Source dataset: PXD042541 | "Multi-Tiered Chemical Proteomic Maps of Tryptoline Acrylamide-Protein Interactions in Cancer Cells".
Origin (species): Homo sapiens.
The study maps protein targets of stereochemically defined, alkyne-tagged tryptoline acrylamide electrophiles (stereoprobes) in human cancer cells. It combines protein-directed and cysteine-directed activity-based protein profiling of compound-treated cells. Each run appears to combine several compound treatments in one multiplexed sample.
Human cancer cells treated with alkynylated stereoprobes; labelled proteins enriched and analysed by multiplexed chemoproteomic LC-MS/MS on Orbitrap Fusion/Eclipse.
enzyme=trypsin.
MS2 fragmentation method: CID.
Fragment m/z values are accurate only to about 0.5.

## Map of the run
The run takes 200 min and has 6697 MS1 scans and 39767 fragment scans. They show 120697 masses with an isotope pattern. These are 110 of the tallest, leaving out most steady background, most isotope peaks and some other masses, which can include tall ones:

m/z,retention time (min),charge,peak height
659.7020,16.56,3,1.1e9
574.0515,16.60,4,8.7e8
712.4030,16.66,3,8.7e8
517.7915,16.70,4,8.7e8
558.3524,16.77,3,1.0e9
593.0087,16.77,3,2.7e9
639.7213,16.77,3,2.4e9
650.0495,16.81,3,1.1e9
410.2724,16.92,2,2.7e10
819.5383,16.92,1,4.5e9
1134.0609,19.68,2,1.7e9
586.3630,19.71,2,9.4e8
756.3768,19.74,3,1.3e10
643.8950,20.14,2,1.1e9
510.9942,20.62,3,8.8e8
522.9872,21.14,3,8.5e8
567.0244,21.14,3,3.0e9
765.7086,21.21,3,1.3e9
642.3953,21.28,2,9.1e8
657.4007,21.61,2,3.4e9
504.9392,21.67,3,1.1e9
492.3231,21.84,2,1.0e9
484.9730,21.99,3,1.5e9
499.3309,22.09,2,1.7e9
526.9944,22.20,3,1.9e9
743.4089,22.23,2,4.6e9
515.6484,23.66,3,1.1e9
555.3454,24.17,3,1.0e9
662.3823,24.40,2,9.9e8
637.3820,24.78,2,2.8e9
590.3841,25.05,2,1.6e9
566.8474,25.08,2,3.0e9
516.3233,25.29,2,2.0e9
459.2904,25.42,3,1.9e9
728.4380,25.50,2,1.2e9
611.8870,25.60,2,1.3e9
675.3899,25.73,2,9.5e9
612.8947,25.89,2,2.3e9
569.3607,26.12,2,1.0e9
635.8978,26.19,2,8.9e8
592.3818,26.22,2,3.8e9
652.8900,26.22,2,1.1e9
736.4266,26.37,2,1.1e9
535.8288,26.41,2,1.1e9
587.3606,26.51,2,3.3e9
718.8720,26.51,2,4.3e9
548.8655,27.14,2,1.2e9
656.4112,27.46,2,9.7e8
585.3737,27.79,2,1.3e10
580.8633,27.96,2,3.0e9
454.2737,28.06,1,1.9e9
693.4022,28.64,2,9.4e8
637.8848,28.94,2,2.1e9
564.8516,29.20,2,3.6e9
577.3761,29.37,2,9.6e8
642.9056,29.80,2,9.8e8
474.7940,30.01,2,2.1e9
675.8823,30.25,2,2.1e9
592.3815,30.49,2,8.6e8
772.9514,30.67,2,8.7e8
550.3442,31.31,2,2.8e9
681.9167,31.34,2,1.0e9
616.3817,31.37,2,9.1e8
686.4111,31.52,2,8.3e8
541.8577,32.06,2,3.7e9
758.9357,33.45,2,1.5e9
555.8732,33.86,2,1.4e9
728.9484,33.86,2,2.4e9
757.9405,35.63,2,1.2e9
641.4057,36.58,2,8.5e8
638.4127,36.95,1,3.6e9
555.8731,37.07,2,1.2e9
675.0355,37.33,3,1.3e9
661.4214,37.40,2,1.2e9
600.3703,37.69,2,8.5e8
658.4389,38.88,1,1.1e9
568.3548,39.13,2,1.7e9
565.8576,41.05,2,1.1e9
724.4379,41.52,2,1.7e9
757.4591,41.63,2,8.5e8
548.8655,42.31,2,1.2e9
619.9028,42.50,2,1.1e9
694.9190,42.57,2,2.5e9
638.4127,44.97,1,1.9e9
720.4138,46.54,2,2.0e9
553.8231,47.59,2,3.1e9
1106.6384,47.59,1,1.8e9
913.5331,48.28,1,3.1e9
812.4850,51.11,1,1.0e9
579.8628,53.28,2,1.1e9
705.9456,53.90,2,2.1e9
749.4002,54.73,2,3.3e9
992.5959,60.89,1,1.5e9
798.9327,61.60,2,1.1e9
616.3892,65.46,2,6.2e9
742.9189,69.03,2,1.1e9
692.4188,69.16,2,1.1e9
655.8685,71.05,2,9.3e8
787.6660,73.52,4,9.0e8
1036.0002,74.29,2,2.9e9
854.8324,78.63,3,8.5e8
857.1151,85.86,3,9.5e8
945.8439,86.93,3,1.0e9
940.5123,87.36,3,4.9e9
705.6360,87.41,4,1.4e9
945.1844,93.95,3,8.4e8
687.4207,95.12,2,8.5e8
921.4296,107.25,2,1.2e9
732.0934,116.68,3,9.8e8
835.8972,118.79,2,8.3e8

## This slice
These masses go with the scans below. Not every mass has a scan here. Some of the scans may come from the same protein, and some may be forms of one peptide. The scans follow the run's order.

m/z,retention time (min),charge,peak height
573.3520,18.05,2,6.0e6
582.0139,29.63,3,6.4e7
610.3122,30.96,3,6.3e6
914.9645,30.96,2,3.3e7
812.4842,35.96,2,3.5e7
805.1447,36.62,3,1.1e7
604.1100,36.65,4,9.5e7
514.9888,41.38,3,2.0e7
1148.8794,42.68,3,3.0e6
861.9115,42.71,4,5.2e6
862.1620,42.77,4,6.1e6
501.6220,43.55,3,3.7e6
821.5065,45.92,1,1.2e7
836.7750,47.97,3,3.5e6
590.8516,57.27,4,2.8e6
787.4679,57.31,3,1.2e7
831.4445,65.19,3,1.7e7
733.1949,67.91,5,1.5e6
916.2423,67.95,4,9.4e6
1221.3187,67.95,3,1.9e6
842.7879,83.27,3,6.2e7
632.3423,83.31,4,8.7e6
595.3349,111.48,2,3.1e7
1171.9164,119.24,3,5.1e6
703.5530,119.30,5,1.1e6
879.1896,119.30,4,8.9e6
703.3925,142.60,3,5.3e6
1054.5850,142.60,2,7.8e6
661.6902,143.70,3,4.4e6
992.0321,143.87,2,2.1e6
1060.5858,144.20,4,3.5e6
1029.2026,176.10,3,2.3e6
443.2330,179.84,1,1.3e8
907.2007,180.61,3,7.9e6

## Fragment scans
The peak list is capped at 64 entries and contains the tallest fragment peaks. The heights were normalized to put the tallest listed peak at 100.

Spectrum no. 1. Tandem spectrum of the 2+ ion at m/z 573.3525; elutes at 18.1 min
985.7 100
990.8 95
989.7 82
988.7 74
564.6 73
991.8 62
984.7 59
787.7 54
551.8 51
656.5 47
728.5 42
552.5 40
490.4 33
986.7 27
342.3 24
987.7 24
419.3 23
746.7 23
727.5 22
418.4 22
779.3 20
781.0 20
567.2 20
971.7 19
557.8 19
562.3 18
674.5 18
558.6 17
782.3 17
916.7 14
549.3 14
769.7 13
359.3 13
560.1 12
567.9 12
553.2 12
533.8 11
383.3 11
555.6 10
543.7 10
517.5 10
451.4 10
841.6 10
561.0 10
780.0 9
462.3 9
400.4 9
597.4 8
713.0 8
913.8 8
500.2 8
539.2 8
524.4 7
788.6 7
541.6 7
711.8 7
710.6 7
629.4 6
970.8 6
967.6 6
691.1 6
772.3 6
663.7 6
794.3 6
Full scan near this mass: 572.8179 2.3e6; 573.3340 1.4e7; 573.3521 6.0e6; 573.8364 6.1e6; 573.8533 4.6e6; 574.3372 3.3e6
Peaks accounted for: 564.6 (parent-H2O²⁺), 787.7 (b5), 656.5 (y6), 490.4 (b2), 342.3 (y3-NH3), 971.7 (b7), 674.5 (b4), 769.7 (b5-H2O), 359.3 (y3), 462.3 (a2), 788.6 (b5 13C)
Proposed sequence: [+304.2071]-QGLALSPR - 0.80
Protein: Transmembrane protein 78 (TMEM78, Q5T7P6), if the peptide is right

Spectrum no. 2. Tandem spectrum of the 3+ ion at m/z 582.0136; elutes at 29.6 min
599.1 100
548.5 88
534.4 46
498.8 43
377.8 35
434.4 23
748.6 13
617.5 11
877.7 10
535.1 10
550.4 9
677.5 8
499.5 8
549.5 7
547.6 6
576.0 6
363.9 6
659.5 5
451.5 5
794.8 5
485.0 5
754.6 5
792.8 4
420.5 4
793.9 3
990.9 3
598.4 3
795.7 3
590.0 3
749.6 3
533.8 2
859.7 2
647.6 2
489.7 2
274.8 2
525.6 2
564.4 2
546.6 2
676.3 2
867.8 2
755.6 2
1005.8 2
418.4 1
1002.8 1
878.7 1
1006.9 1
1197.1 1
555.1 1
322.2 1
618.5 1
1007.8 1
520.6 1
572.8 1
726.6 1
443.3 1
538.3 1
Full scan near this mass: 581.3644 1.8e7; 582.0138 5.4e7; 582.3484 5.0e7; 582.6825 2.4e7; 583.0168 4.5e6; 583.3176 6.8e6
Peaks accounted for: 599.1 (b9²⁺), 548.5 (y2), 534.4 (b8²⁺), 498.8 (b7²⁺), 377.8 (b5²⁺), 434.4 (b6²⁺ or y1-NH3), 748.6 (y4), 617.5 (b4), 877.7 (y5), 677.5 (y3), 549.5 (y2 13C), 659.5 (y3-H2O), 451.5 (y1), 754.6 (b5), 590.0 (b9-H2O²⁺), 749.6 (y4 13C), 647.6 (b10²⁺), 274.8 (y2²⁺), 755.6 (b5 13C), 878.7 (y5 13C), 618.5 (b4 13C)
Proposed sequence: [+304.2071]-ALGAHLEAEPK[+304.2071] - 0.99
Protein: Gamma-taxilin (TXLNG, Q9NUQ3)

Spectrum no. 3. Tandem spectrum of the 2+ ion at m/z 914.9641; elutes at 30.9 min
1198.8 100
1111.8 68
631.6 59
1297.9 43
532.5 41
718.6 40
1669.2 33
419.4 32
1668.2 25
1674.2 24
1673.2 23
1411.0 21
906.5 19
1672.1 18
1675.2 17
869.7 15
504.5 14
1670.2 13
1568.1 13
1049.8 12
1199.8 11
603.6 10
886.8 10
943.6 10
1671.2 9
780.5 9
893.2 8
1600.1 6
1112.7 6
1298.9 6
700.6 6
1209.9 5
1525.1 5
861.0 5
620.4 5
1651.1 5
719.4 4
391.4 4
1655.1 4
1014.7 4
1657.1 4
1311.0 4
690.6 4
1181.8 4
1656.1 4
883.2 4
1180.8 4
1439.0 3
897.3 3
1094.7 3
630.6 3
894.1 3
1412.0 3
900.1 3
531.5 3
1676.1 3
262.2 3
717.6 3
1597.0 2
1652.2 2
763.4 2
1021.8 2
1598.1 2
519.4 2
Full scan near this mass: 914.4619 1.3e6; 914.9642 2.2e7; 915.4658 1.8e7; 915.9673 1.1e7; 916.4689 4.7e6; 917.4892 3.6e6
Peaks accounted for: 1198.8 (y10), 1111.8 (y9), 631.6 (b3), 1297.9 (y11), 532.5 (b2), 718.6 (b4), 419.4 (b1), 1411.0 (y12), 869.7 (b6-NH3), 504.5 (a2), 1568.1 (b11), 1049.8 (b7), 1199.8 (y10 13C), 603.6 (a3 or y5-NH3), 886.8 (b6), 943.6 (y7), 780.5 (y6), 1112.7 (y9 13C), 1298.9 (y11 13C), 700.6 (b4-H2O), 1209.9 (b8), 620.4 (y5), 1655.1 (b12), 1014.7 (y8), 1311.0 (b9), 690.6 (a4), 1656.1 (b12 13C), 1180.8 (y10-H2O), 1439.0 (b10), 1094.7 (y9-NH3), 1412.0 (y12 13C), 262.2 (y2), 1021.8 (a7), 519.4 (y4)
Proposed sequence: [+304.2071]-NLVSPAYC[+57.0215]TQESR - 0.99
Protein: Gamma-taxilin (TXLNG, Q9NUQ3)

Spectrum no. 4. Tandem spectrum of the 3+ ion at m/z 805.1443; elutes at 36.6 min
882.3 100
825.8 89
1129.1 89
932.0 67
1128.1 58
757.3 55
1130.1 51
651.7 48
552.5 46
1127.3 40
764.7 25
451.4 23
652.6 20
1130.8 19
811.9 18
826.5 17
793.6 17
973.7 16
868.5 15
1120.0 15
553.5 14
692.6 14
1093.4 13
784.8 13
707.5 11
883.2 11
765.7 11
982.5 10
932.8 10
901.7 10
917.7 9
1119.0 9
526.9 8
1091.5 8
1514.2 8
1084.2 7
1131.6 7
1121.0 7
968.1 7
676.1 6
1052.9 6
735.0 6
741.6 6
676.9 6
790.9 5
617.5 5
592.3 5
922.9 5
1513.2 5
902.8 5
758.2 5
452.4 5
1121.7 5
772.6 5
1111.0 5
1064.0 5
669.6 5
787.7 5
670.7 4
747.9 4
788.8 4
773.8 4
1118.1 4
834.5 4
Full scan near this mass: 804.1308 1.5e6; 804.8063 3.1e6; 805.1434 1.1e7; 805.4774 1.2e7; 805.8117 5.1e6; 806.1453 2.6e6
Peaks accounted for: 882.3 (b10²⁺), 825.8 (b9²⁺), 932.0 (b11²⁺), 757.3 (b8²⁺), 651.7 (y3), 552.5 (y2), 764.7 (y4), 451.4 (y1), 652.6 (y3 13C), 553.5 (y2 13C), 692.6 (b7²⁺), 765.7 (y4 13C), 982.5 (b12²⁺), 901.7 (y5), 526.9 (b4²⁺), 1052.9 (b4), 902.8 (y5 13C), 452.4 (y1 13C)
Proposed sequence: [+304.2071]-SK[+304.2071]VEETTEHLVTK[+304.2071] - 0.99
Protein: Kinesin-like protein KIF11 (KIF11, P52732)

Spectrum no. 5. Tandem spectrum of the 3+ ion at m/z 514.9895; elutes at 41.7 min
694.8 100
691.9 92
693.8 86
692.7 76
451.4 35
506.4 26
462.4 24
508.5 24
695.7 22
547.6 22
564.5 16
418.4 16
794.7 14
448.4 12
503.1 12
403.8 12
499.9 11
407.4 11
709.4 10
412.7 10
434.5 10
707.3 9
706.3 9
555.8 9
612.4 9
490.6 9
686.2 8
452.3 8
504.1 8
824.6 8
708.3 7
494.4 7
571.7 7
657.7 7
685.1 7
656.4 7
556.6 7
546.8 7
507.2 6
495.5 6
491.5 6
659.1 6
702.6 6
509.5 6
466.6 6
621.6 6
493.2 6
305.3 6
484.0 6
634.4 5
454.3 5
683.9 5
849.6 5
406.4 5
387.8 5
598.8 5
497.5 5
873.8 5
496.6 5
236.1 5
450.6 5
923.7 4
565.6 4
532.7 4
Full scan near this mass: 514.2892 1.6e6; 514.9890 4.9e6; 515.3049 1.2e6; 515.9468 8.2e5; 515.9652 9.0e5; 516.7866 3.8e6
Peaks accounted for: 451.4 (y1), 564.5 (y2), 412.7 (y4²⁺), 555.8 (y6²⁺), 490.6 (b5²⁺), 452.3 (y1 13C), 824.6 (y4), 406.4 (a1), 565.6 (y2 13C)
Proposed sequence: [+304.2071]-EREFLLK[+304.2071] - 0.65; or [+304.2071]-EREFLIK[+304.2071] - 0.20
Protein: Gamma-taxilin (TXLNG, Q9NUQ3) (or a close relative)

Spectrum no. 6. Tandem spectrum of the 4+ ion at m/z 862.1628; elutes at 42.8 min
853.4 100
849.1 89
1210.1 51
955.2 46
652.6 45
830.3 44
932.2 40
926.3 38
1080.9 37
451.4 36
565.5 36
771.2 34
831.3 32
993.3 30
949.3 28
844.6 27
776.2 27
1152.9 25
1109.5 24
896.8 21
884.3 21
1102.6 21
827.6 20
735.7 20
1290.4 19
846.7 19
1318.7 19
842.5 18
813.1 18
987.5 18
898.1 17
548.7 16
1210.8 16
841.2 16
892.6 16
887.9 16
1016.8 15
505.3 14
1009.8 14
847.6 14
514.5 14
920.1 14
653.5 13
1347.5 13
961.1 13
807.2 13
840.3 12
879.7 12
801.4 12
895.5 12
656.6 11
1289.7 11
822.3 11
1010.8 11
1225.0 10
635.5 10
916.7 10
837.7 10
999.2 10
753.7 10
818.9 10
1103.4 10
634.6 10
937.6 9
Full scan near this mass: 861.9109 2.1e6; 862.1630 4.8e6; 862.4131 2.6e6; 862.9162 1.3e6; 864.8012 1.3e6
Peaks accounted for: 1210.1 (b19²⁺), 652.6 (y3), 1080.9 (b16²⁺), 451.4 (y1), 565.5 (y2), 776.2 (y12²⁺), 896.8 (y14²⁺), 1290.4 (b20²⁺), 1318.7 (b21²⁺), 1009.8 (b6 or y7-H2O), 514.5 (y7²⁺), 653.5 (y3 13C), 1347.5 (b22²⁺ or y22-H2O²⁺), 840.3 (y13²⁺), 895.5 (b5), 635.5 (y3-NH3), 753.7 (y4)
Proposed sequence: [+304.2071]-ADMLC[+57.0215]NSQSN[+0.9840]DILQHQGSNC[+57.0215]GGTSNK[+304.2071] - 0.35; or [+304.2071]-ADMLC[+57.0215]NSQSNDILQHQGSNC[+57.0215]GGTSNK[+304.2071] with an M+1 precursor - 0.15; or [+304.2071]-ADMLC[+57.0215]NSQSNDILQHQ[+0.9840]GSNC[+57.0215]GGTSNK[+304.2071] - 0.10; or [+304.2071]-ADMLC[+57.0215]NSQSNDILQ[+0.9840]HQGSNC[+57.0215]GGTSNK[+304.2071] - 0.10
Protein: Gamma-taxilin (TXLNG, Q9NUQ3), if the peptide is right

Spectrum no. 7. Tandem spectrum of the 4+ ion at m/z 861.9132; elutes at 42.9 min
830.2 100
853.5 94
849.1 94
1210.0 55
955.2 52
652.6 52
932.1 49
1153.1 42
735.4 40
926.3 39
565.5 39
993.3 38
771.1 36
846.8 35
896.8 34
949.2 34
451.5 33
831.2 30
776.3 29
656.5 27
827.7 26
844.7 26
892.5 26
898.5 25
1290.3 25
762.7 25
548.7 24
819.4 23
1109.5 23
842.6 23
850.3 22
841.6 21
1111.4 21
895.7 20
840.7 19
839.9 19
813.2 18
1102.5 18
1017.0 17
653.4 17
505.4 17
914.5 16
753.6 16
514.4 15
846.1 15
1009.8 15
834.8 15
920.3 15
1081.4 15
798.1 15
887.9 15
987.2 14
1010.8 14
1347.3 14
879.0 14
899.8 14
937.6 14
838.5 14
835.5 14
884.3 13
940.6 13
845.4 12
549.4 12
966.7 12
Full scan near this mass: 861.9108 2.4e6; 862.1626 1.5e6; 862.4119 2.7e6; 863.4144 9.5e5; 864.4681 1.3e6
Peaks accounted for: 1210.0 (b19²⁺), 652.6 (y3), 735.4 (b4), 565.5 (y2), 896.8 (y14²⁺), 451.5 (y1), 1111.4 (y18²⁺), 895.7 (b5), 839.9 (y13²⁺), 1017.0 (b15²⁺), 653.4 (y3 13C), 753.6 (y4), 1009.8 (b6 or y7-H2O), 884.3 (b13²⁺)
Proposed sequence: [+304.2071]-ADMLC[+57.0215]NSQSNDILQHQGSNC[+57.0215]GGTSNK[+304.2071] - 0.99
Protein: Gamma-taxilin (TXLNG, Q9NUQ3)

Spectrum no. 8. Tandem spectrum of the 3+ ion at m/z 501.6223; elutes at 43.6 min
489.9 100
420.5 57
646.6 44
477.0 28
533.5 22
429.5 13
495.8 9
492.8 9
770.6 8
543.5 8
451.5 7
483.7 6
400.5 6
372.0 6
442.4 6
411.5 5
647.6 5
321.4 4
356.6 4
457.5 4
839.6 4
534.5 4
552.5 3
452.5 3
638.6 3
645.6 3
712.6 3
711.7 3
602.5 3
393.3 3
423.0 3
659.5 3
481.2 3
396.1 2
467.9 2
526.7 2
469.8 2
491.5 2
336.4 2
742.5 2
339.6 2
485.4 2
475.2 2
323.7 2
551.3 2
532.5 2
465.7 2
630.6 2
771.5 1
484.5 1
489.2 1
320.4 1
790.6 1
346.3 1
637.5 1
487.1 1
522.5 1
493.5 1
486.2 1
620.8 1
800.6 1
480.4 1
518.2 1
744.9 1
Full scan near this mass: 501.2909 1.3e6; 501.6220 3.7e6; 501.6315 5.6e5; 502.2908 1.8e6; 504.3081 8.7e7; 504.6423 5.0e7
Peaks accounted for: 420.5 (y8-H2O²⁺), 646.6 (b3), 477.0 (y9-H2O²⁺), 533.5 (b2), 429.5 (y8²⁺), 495.8 (parent-H2O³⁺), 492.8 (b7-H2O²⁺), 400.5 (y3), 647.6 (b3 13C), 534.5 (b2 13C), 602.5 (y5), 659.5 (y6)
Proposed sequence: [+304.2071]-LDIPTGTTPQR - 0.95
Protein: Kinesin-like protein KIF11 (KIF11, P52732)

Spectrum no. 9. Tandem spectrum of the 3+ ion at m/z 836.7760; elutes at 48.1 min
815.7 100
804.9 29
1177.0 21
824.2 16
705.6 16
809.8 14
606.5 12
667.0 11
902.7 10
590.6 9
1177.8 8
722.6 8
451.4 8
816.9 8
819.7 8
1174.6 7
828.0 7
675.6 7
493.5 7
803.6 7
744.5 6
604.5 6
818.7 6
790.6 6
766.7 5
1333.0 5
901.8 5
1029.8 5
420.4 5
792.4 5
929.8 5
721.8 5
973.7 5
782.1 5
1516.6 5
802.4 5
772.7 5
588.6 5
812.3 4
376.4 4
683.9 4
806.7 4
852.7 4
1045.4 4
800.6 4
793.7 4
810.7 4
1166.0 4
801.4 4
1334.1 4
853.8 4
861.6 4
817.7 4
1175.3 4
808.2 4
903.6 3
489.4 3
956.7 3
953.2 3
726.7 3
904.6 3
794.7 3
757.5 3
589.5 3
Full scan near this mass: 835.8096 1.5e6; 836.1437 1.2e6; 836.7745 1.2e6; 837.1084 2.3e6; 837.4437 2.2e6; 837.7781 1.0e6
Peaks accounted for: 1177.0 (b8), 705.6 (b4), 667.0 (y9²⁺), 902.7 (y13²⁺), 1177.8 (b8 13C), 451.4 (y1), 675.6 (y3), 803.6 (b12²⁺), 604.5 (b3), 790.6 (y4), 1333.0 (y9), 901.8 (b6), 1029.8 (b16²⁺), 420.4 (b1), 772.7 (y4-H2O), 588.6 (y2), 1045.4 (y16²⁺), 1334.1 (y9 13C), 956.7 (y6-H2O), 953.2 (y14²⁺)
Proposed sequence: [+304.2071]-DLATPVM[+15.9949]QPC[+57.0215]TALDSHK[+304.2071] - 0.99
Protein: Gamma-taxilin (TXLNG, Q9NUQ3)

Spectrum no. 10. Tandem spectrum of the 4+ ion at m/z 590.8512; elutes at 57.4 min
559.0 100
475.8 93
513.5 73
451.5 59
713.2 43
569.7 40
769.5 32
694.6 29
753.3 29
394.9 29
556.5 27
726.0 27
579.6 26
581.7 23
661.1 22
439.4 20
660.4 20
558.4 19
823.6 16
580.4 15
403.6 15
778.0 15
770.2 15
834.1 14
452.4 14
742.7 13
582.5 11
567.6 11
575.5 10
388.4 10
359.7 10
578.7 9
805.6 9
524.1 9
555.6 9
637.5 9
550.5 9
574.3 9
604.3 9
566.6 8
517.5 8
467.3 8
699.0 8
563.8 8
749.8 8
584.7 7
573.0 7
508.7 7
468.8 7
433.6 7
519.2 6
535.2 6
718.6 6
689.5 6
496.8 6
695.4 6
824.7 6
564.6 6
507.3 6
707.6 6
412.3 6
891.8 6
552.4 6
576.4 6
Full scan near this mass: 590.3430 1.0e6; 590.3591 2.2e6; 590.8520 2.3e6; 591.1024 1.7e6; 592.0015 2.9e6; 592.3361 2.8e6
Peaks accounted for: 451.5 (y1), 713.2 (b8²⁺), 769.5 (b9²⁺), 694.6 (y3), 579.6 (y2), 439.4 (b6²⁺), 823.6 (y4), 778.0 (y8²⁺), 834.1 (b10²⁺), 452.4 (y1 13C), 742.7 (y7²⁺), 805.6 (y4-H2O), 689.5 (b4-H2O), 695.4 (y3 13C), 824.7 (y4 13C), 707.6 (b4), 891.8 (b11²⁺)
Proposed sequence: [+304.2071]-TSLTVADK[+304.2071]IEDQK[+304.2071] - 0.99
Protein: Kinesin-like protein KIF11 (KIF11, P52732)

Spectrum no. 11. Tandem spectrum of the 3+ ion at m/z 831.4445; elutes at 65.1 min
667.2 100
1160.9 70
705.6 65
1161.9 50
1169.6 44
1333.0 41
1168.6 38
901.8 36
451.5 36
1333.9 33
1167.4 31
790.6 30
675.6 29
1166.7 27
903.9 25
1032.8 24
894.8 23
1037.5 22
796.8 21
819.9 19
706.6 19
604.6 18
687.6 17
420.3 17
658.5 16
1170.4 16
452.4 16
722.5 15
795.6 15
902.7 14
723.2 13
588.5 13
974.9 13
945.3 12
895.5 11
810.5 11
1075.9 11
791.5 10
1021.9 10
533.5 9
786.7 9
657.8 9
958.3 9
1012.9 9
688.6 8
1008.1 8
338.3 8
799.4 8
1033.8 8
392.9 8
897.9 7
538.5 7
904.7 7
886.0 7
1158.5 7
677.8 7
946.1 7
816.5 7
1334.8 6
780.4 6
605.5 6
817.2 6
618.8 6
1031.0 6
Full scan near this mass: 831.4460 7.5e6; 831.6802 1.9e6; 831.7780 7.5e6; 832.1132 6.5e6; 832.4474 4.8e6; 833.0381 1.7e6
Relative to scan 9, the neutral mass is about 15.99 Da lighter. Shared peaks include scan 9's b4, b6, y1, y2, y3, y4, y9 and y9²⁺. Shifted by that mass, divided by the ion's charge: that scan's b8 to 1160.9, b12²⁺ to 795.6, b16²⁺ to 1021.9, y13²⁺ to 894.8, y14²⁺ to 945.3.
Peaks accounted for: 667.2 (y9²⁺), 1160.9 (b8), 705.6 (b4), 1161.9 (b8 13C), 1333.0 (y9), 901.8 (b6), 451.5 (y1), 1333.9 (y9 13C), 790.6 (y4), 675.6 (y3), 903.9 (y5), 1032.8 (b7), 894.8 (y13²⁺), 1037.5 (y16²⁺), 796.8 (y11²⁺), 706.6 (b4 13C), 604.6 (b3), 687.6 (b4-H2O), 420.3 (b1), 795.6 (b12²⁺), 902.7 (b6 13C), 588.5 (y2), 974.9 (y6), 945.3 (y14²⁺), 1075.9 (y7), 791.5 (y4 13C), 1021.9 (b16²⁺), 533.5 (b2), 786.7 (b12-H2O²⁺), 1012.9 (b16-H2O²⁺), 688.6 (b4-H2O 13C), 338.3 (y3²⁺), 1033.8 (b7 13C), 538.5 (y7²⁺), 904.7 (y5 13C), 605.5 (b3 13C), 618.8 (y8²⁺)
Proposed sequence: [+304.2071]-DLATPVMQPC[+57.0215]TALDSHK[+304.2071] - 0.99
Protein: Gamma-taxilin (TXLNG, Q9NUQ3)

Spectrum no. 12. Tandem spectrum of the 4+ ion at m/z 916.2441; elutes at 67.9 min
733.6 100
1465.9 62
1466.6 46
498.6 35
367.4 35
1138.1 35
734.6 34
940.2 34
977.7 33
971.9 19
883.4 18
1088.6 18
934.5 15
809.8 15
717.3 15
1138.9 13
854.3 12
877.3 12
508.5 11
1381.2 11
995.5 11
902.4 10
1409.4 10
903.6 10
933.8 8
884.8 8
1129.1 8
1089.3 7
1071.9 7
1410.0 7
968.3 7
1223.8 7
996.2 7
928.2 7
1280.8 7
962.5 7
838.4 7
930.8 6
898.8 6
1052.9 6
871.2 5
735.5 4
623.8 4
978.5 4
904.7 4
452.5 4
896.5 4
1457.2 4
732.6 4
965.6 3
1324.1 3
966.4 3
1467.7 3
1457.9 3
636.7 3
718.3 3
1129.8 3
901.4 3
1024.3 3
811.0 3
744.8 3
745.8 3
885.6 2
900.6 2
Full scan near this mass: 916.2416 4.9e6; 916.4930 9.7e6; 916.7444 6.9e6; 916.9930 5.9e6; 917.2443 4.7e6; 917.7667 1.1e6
Peaks accounted for: 733.6 (y4), 498.6 (b3²⁺), 367.4 (y4²⁺), 734.6 (y4 13C), 977.7 (b3-H2O), 809.8 (b9²⁺), 717.3 (b7²⁺), 508.5 (y2), 995.5 (b13²⁺ or b3), 902.4 (y15²⁺ or b11²⁺), 452.5 (y6²⁺), 636.7 (y3)
Proposed sequence: [+304.2071]-EK[+304.2071]EPPGWGQGQGEGEVGNNSLGLPQGK[+304.2071] - 0.99
Protein: Transcription factor IIIB 50 kDa subunit (BRF2, Q9HAW0)

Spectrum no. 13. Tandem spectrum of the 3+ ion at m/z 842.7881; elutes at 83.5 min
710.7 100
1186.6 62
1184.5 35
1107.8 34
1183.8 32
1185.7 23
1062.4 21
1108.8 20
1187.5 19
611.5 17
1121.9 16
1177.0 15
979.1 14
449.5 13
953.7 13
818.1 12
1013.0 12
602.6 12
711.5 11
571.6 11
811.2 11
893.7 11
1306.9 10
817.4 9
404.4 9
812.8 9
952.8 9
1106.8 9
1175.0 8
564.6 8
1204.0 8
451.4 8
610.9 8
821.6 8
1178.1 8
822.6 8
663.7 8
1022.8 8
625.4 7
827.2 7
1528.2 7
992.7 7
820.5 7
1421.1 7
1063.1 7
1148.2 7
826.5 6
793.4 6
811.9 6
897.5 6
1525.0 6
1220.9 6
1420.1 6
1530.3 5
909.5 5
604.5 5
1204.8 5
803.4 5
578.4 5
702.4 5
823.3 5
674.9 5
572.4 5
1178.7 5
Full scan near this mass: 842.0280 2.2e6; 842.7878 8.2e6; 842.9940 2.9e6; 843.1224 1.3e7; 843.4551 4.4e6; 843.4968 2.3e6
Peaks accounted for: 710.7 (y12²⁺), 1107.8 (b7), 1062.4 (y18²⁺), 1108.8 (b7 13C), 1177.0 (b18²⁺), 449.5 (y7²⁺), 1013.0 (y17²⁺), 571.6 (y4), 893.7 (b5), 1306.9 (b9), 817.4 (y14²⁺), 404.4 (b1), 992.7 (b6), 1220.9 (y10), 1420.1 (y12), 604.5 (b3), 572.4 (y4 13C), 1178.7 (b8)
Proposed sequence: [+304.2071]-VVTC[+57.0215]EVDAQPPELGRPLWR - 0.99
Protein: Catechol O-methyltransferase domain-containing protein 1 (COMTD1, Q86VU5)

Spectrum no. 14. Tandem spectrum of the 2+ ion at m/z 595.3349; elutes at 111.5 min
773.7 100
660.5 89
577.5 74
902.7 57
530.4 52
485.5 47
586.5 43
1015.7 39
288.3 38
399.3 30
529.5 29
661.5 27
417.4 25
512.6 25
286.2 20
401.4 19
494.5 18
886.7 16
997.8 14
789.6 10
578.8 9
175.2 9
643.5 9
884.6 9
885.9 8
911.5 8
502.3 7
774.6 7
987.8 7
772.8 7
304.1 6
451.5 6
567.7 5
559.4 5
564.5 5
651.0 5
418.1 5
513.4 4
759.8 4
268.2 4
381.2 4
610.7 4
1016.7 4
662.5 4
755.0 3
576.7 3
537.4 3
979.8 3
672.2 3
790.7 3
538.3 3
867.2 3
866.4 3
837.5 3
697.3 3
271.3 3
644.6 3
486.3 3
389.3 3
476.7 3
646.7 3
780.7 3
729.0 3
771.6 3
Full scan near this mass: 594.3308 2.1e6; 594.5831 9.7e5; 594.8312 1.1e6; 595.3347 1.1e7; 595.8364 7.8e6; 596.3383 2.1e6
Peaks accounted for: no assignments
Proposed sequence: no peptide assigned

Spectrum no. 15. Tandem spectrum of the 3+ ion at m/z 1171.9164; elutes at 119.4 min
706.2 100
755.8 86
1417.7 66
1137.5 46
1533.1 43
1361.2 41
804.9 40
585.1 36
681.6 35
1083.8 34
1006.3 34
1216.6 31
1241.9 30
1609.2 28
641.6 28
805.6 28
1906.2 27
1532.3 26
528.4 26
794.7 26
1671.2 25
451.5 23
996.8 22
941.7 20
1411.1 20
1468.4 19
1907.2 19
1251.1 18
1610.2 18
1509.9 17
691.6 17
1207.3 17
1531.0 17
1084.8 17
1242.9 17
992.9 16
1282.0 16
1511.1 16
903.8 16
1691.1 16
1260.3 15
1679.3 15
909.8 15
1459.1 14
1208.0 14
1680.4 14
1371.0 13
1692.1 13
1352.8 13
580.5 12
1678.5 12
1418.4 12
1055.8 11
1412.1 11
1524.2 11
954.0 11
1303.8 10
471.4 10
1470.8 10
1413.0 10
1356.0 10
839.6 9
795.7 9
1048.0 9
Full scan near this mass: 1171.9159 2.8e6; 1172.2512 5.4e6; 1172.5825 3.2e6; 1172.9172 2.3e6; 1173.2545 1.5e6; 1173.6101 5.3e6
Peaks accounted for: 706.2 (b9²⁺), 755.8 (b10²⁺), 1137.5 (b16²⁺), 585.1 (b7²⁺), 681.6 (y3), 1083.8 (y7), 1241.9 (y9), 1609.2 (b11), 641.6 (b8²⁺), 1906.2 (y14), 528.4 (b6²⁺), 794.7 (y4), 451.5 (y1), 996.8 (y6), 941.7 (b5), 1411.1 (b9), 1907.2 (y14 13C), 1610.2 (b11 13C), 1509.9 (b10), 691.6 (b3), 1207.3 (b18-H2O²⁺), 1531.0 (y11), 1084.8 (y7 13C), 1242.9 (y9 13C), 992.9 (b14²⁺), 1282.0 (b8), 1511.1 (b10 13C), 903.8 (b13-H2O²⁺), 1691.1 (y12), 909.8 (y5), 1459.1 (b23-H2O²⁺), 1371.0 (y10), 1692.1 (y12 13C), 580.5 (y2), 1055.8 (b6), 1412.1 (b9 13C), 471.4 (b5²⁺), 1356.0 (y21²⁺), 795.7 (y4 13C)
Proposed sequence: [+304.2071]-EQELHNLLEVVSQC[+57.0215]C[+57.0215]EASSSDITEK[+304.2071] - 0.99
Protein: Kinesin-like protein KIF11 (KIF11, P52732)

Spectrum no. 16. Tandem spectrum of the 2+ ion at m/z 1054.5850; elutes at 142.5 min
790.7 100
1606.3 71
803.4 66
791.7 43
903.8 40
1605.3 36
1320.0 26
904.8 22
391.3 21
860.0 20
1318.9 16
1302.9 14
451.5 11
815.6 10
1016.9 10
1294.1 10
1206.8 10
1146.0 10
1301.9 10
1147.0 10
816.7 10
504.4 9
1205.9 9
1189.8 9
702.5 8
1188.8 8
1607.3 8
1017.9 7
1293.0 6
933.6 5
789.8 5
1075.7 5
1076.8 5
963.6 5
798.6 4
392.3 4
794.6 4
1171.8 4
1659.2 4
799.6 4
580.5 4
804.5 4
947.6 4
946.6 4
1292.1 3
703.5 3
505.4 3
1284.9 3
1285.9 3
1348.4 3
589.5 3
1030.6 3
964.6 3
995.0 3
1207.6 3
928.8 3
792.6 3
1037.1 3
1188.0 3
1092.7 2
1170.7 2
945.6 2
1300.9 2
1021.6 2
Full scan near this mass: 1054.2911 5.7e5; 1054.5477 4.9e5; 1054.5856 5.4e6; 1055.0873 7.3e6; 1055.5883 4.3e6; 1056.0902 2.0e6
Peaks accounted for: 790.7 (y4), 803.4 (y11²⁺), 791.7 (y4 13C), 903.8 (y5), 1605.3 (y11), 904.8 (y5 13C), 391.3 (b3), 1318.9 (b11), 451.5 (y1), 1016.9 (y6), 1146.0 (y7), 1301.9 (b11-NH3), 504.4 (b4), 1205.9 (b10), 702.5 (b6), 1188.8 (b10-NH3), 1017.9 (y6 13C), 1293.0 (y8), 1075.7 (b9-NH3), 963.6 (b8), 798.6 (b7-H2O), 392.3 (b3 13C), 580.5 (y2), 946.6 (b8-NH3), 703.5 (b6 13C), 505.4 (b4 13C), 964.6 (b8 13C), 1092.7 (b9), 945.6 (b8-H2O), 1300.9 (b11-H2O)
Proposed sequence: NEFIPTNFEILPLEK[+304.2071] - 0.99
Protein: Insulin-degrading enzyme (IDE, P14735)

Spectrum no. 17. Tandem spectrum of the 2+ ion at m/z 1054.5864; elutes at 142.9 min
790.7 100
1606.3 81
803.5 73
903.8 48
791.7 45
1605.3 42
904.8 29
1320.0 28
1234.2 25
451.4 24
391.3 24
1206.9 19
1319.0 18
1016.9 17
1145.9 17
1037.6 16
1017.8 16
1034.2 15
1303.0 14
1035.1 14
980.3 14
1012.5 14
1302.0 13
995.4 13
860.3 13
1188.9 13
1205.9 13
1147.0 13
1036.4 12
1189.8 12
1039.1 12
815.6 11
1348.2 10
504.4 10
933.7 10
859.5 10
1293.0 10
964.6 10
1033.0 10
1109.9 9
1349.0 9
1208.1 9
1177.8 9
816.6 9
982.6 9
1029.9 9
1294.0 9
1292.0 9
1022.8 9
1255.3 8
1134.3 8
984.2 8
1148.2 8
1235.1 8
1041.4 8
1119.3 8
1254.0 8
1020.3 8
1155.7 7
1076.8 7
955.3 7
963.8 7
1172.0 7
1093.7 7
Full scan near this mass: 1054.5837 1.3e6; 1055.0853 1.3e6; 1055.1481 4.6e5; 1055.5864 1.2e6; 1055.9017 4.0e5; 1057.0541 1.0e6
Same precursor as scan 16 and at about the same time. Recurring here: scan 16's b11, y1, y4, y5, y6, y7, y8 and y11.
Peaks accounted for: 790.7 (y4), 903.8 (y5), 791.7 (y4 13C), 1605.3 (y11), 904.8 (y5 13C), 451.4 (y1), 391.3 (b3), 1319.0 (b11), 1016.9 (y6), 1145.9 (y7), 1205.9 (b10), 1147.0 (y7 13C), 504.4 (b4), 1293.0 (y8), 1294.0 (y8 13C), 963.8 (b8)
Proposed sequence: NEFIPTNFEILPLEK[+304.2071] - 0.99
Protein: Insulin-degrading enzyme (IDE, P14735)

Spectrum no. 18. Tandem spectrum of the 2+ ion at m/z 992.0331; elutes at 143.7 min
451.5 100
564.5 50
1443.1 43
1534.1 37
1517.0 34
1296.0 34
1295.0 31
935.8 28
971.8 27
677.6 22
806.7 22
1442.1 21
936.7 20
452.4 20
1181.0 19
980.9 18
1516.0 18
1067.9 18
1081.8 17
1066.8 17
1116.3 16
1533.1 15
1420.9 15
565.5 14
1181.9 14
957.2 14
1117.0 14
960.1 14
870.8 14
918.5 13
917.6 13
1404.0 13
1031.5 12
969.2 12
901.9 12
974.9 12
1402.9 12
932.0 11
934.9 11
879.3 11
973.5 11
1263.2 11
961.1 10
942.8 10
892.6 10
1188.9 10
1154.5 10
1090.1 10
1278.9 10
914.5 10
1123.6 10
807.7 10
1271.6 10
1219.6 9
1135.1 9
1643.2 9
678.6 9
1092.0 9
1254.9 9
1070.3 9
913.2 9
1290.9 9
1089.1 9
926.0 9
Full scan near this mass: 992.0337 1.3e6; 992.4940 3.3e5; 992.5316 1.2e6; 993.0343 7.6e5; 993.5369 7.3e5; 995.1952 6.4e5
Peaks accounted for: 451.5 (y1), 564.5 (y2), 1295.0 (y8), 935.8 (y5), 677.6 (y3), 806.7 (y4), 936.7 (y5 13C), 452.4 (y1 13C), 1066.8 (y6), 565.5 (y2 13C), 917.6 (b8), 1404.0 (b12-NH3 13C), 1402.9 (b12-NH3), 807.7 (y4 13C), 678.6 (y3 13C)
Proposed sequence: NLNSLFNNMEELIK[+304.2071] - 0.99
Protein: Kinesin-like protein KIF11 (KIF11, P52732)

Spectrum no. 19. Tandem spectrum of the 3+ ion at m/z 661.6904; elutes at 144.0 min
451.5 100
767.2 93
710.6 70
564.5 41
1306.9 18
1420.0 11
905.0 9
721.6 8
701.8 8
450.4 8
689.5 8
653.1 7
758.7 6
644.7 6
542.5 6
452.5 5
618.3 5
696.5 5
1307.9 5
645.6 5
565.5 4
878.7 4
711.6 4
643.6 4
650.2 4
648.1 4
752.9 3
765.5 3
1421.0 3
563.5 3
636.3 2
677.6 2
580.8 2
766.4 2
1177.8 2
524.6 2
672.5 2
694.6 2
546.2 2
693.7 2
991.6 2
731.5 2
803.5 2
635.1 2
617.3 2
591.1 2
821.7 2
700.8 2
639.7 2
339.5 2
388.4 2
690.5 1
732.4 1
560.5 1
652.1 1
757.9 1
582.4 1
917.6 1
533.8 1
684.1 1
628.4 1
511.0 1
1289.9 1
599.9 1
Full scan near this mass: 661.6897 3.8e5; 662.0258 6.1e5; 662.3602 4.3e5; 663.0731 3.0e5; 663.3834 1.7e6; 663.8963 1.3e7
The same neutral mass as scan 18, at another charge and at about the same time. The peaks in common include scan 18's b8, y1, y2 and y3.
Peaks accounted for: 451.5 (y1), 767.2 (b13²⁺), 710.6 (b12²⁺), 564.5 (y2), 1306.9 (b11), 1420.0 (b12), 721.6 (y9²⁺), 701.8 (b12-H2O²⁺), 450.4 (b8-H2O²⁺), 689.5 (b6), 542.5 (b5), 452.5 (y1 13C), 1307.9 (b11 13C), 565.5 (y2 13C), 878.7 (y12²⁺), 648.1 (y8²⁺), 1421.0 (b12 13C), 677.6 (y3), 1177.8 (b10), 803.5 (b7), 690.5 (b6 13C), 917.6 (b8)
Proposed sequence: NLNSLFNNMEELIK[+304.2071] - 0.99
Protein: Kinesin-like protein KIF11 (KIF11, P52732)

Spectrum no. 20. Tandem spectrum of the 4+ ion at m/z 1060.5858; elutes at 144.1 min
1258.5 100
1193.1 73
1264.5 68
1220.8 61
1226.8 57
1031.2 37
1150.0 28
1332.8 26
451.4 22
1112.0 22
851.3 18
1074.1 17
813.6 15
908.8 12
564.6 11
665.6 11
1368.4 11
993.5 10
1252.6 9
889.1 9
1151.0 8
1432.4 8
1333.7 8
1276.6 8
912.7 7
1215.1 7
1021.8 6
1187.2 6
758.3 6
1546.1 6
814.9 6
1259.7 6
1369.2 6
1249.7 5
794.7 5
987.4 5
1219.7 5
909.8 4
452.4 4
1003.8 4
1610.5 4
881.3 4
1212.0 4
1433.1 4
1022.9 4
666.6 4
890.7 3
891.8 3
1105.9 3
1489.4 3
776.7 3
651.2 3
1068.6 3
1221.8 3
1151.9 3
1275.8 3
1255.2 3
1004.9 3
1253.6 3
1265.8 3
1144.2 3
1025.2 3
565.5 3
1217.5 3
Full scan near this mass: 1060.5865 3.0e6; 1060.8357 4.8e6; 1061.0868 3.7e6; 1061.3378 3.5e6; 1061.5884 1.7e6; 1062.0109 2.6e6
Peaks accounted for: 451.4 (y1), 908.8 (y5), 564.6 (y2), 665.6 (y3), 1021.8 (y6), 794.7 (y4), 909.8 (y5 13C), 452.4 (y1 13C), 1022.9 (y6 13C), 890.7 (y5-H2O), 776.7 (y4-H2O), 1275.8 (b16²⁺), 565.5 (y2 13C)
Proposed sequence: [+304.2071]-QHNIFLDQMTIDEDK[+304.2071]LIAQNLELNETIK[+304.2071] - 0.90
Protein: Kinesin-like protein KIF11 (KIF11, P52732)

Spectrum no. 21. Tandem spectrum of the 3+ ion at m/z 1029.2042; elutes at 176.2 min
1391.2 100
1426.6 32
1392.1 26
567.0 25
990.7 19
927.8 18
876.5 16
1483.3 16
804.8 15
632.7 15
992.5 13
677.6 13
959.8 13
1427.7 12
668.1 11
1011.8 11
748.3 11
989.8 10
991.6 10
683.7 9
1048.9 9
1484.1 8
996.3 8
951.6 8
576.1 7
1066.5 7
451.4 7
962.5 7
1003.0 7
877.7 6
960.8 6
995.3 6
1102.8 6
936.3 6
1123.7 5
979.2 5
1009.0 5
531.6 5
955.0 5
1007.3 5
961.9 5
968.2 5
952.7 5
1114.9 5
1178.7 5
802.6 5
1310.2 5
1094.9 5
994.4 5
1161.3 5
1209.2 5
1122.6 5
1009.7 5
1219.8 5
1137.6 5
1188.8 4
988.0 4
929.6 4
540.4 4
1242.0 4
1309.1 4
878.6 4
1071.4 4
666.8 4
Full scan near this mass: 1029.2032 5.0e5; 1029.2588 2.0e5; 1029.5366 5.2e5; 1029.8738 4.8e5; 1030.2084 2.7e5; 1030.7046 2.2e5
Peaks accounted for: 990.7 (y9), 876.5 (y8), 804.8 (b11²⁺), 992.5 (b14²⁺), 959.8 (b6), 748.3 (b10²⁺), 991.6 (y9 13C), 683.7 (b9²⁺), 1048.9 (b15²⁺), 877.7 (y8 13C), 960.8 (b6 13C), 1219.8 (b8-NH3)
Proposed sequence: [+304.2071]-VSLLEIYNEELFDLLNPSSDVSER - 0.60
Protein: Kinesin-like protein KIF11 (KIF11, P52732), if the peptide is right

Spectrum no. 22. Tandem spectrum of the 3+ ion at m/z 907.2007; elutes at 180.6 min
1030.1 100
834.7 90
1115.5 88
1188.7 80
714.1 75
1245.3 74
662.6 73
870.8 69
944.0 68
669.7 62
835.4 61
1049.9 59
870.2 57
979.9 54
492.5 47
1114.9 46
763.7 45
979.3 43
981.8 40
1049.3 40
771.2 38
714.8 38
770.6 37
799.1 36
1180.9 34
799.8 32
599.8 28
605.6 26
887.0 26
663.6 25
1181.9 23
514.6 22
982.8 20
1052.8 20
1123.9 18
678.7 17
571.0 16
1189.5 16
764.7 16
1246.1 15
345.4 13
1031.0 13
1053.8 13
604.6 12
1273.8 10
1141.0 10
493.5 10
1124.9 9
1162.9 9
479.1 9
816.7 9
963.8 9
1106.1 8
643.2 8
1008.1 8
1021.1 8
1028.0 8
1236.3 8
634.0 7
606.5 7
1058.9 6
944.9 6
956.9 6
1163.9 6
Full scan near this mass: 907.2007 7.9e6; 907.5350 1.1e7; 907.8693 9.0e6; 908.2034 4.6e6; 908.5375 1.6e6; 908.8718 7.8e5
Peaks accounted for: 834.7 (y8), 714.1 (b13²⁺), 662.6 (y6), 944.0 (b18²⁺), 870.2 (b17²⁺), 492.5 (y4), 1114.9 (b22²⁺), 763.7 (y7), 979.3 (b19²⁺), 981.8 (y9), 1049.3 (b21-H2O²⁺), 770.6 (b14²⁺), 799.1 (b15²⁺), 1180.9 (y12), 599.8 (b10²⁺), 605.6 (y5), 663.6 (y6 13C), 1181.9 (y12 13C), 514.6 (b8²⁺), 982.8 (y9 13C), 1052.8 (y10), 1123.9 (y11), 678.7 (b12²⁺), 764.7 (y7 13C), 345.4 (y3), 1053.8 (y10 13C), 604.6 (b3), 1141.0 (b9), 493.5 (y4 13C), 1124.9 (y11 13C), 1162.9 (y12-H2O), 479.1 (b7²⁺), 816.7 (y8-H2O), 963.8 (y9-H2O), 1106.1 (b22-H2O²⁺), 643.2 (b11²⁺), 1021.1 (b20-H2O²⁺), 1028.0 (b8), 606.5 (y5 13C), 1058.9 (y23²⁺), 956.9 (b7)
Proposed sequence: [+304.2071]-LSVPAALALGSAALGAAFATGLFLGR - 0.99
Protein: Catechol O-methyltransferase domain-containing protein 1 (COMTD1, Q86VU5)

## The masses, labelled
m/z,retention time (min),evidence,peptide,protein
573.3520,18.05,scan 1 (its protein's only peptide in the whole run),[+304.2071]-QGLALSPR (uncertain),"TMEM78, if the peptide is right (rests on one peptide)"
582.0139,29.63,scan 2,[+304.2071]-ALGAHLEAEPK[+304.2071],TXLNG
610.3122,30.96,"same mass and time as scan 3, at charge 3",[+304.2071]-NLVSPAYC[+57.0215]TQESR,TXLNG
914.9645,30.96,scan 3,[+304.2071]-NLVSPAYC[+57.0215]TQESR,TXLNG
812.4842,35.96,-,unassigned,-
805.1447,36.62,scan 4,[+304.2071]-SK[+304.2071]VEETTEHLVTK[+304.2071],KIF11
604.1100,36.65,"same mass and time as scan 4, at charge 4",[+304.2071]-SK[+304.2071]VEETTEHLVTK[+304.2071],KIF11
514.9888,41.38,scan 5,[+304.2071]-EREFLLK[+304.2071] (I or L uncertain),TXLNG (or a close relative)
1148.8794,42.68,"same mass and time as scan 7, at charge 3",[+304.2071]-ADMLC[+57.0215]NSQSNDILQHQGSNC[+57.0215]GGTSNK[+304.2071],TXLNG
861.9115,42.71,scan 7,[+304.2071]-ADMLC[+57.0215]NSQSNDILQHQGSNC[+57.0215]GGTSNK[+304.2071],TXLNG
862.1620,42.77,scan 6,[+304.2071]-ADMLC[+57.0215]NSQSN[+0.9840]DILQHQGSNC[+57.0215]GGTSNK[+304.2071] (only a guess),"TXLNG, if the peptide is right"
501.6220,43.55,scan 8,[+304.2071]-LDIPTGTTPQR,KIF11
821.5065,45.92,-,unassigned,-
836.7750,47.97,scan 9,[+304.2071]-DLATPVM[+15.9949]QPC[+57.0215]TALDSHK[+304.2071],TXLNG
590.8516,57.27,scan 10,[+304.2071]-TSLTVADK[+304.2071]IEDQK[+304.2071],KIF11
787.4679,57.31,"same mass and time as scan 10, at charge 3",[+304.2071]-TSLTVADK[+304.2071]IEDQK[+304.2071],KIF11
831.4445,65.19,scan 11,[+304.2071]-DLATPVMQPC[+57.0215]TALDSHK[+304.2071],TXLNG
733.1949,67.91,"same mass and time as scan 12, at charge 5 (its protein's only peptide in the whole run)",[+304.2071]-EK[+304.2071]EPPGWGQGQGEGEVGNNSLGLPQGK[+304.2071],BRF2 (rests on one peptide)
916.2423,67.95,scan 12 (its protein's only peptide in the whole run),[+304.2071]-EK[+304.2071]EPPGWGQGQGEGEVGNNSLGLPQGK[+304.2071],BRF2 (rests on one peptide)
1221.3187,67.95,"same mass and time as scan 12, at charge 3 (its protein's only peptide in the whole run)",[+304.2071]-EK[+304.2071]EPPGWGQGQGEGEVGNNSLGLPQGK[+304.2071],BRF2 (rests on one peptide)
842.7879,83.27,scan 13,[+304.2071]-VVTC[+57.0215]EVDAQPPELGRPLWR,COMTD1
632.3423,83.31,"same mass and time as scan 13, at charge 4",[+304.2071]-VVTC[+57.0215]EVDAQPPELGRPLWR,COMTD1
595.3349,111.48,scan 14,unassigned,-
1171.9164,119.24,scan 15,[+304.2071]-EQELHNLLEVVSQC[+57.0215]C[+57.0215]EASSSDITEK[+304.2071],KIF11
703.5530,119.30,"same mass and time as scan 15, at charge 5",[+304.2071]-EQELHNLLEVVSQC[+57.0215]C[+57.0215]EASSSDITEK[+304.2071],KIF11
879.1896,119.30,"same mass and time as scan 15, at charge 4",[+304.2071]-EQELHNLLEVVSQC[+57.0215]C[+57.0215]EASSSDITEK[+304.2071],KIF11
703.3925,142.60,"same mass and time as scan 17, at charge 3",NEFIPTNFEILPLEK[+304.2071],IDE
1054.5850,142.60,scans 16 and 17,NEFIPTNFEILPLEK[+304.2071],IDE
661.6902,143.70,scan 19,NLNSLFNNMEELIK[+304.2071],KIF11
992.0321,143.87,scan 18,NLNSLFNNMEELIK[+304.2071],KIF11
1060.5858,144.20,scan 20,[+304.2071]-QHNIFLDQMTIDEDK[+304.2071]LIAQNLELNETIK[+304.2071],KIF11
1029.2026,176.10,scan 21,[+304.2071]-VSLLEIYNEELFDLLNPSSDVSER (uncertain),"KIF11, if the peptide is right"
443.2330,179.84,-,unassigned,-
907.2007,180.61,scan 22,[+304.2071]-LSVPAALALGSAALGAAFATGLFLGR,COMTD1

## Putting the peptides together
- Scans 2, 3, 5, 7, 9 and 11: 5 peptides of Gamma-taxilin (TXLNG, Q9NUQ3). These scans cover residues 52-77, 94-106, 325-331, 471-487 and 496-506 of its 528 residues. 1 of the peptides could also come from a close relative. Scan 6 may belong here too.
- Scans 4, 8, 10, 15, 18, 19 and 20: 6 peptides of Kinesin-like protein KIF11 (KIF11, P52732). These scans cover residues 537-550, 660-672, 841-865, 876-903, 919-929 and 1033-1045 of its 1056 residues. Scan 21 may belong here too.
- Scans 13 and 22: 2 peptides of Catechol O-methyltransferase domain-containing protein 1 (COMTD1, Q86VU5). These scans cover residues 8-33 and 130-148 of its 262 residues.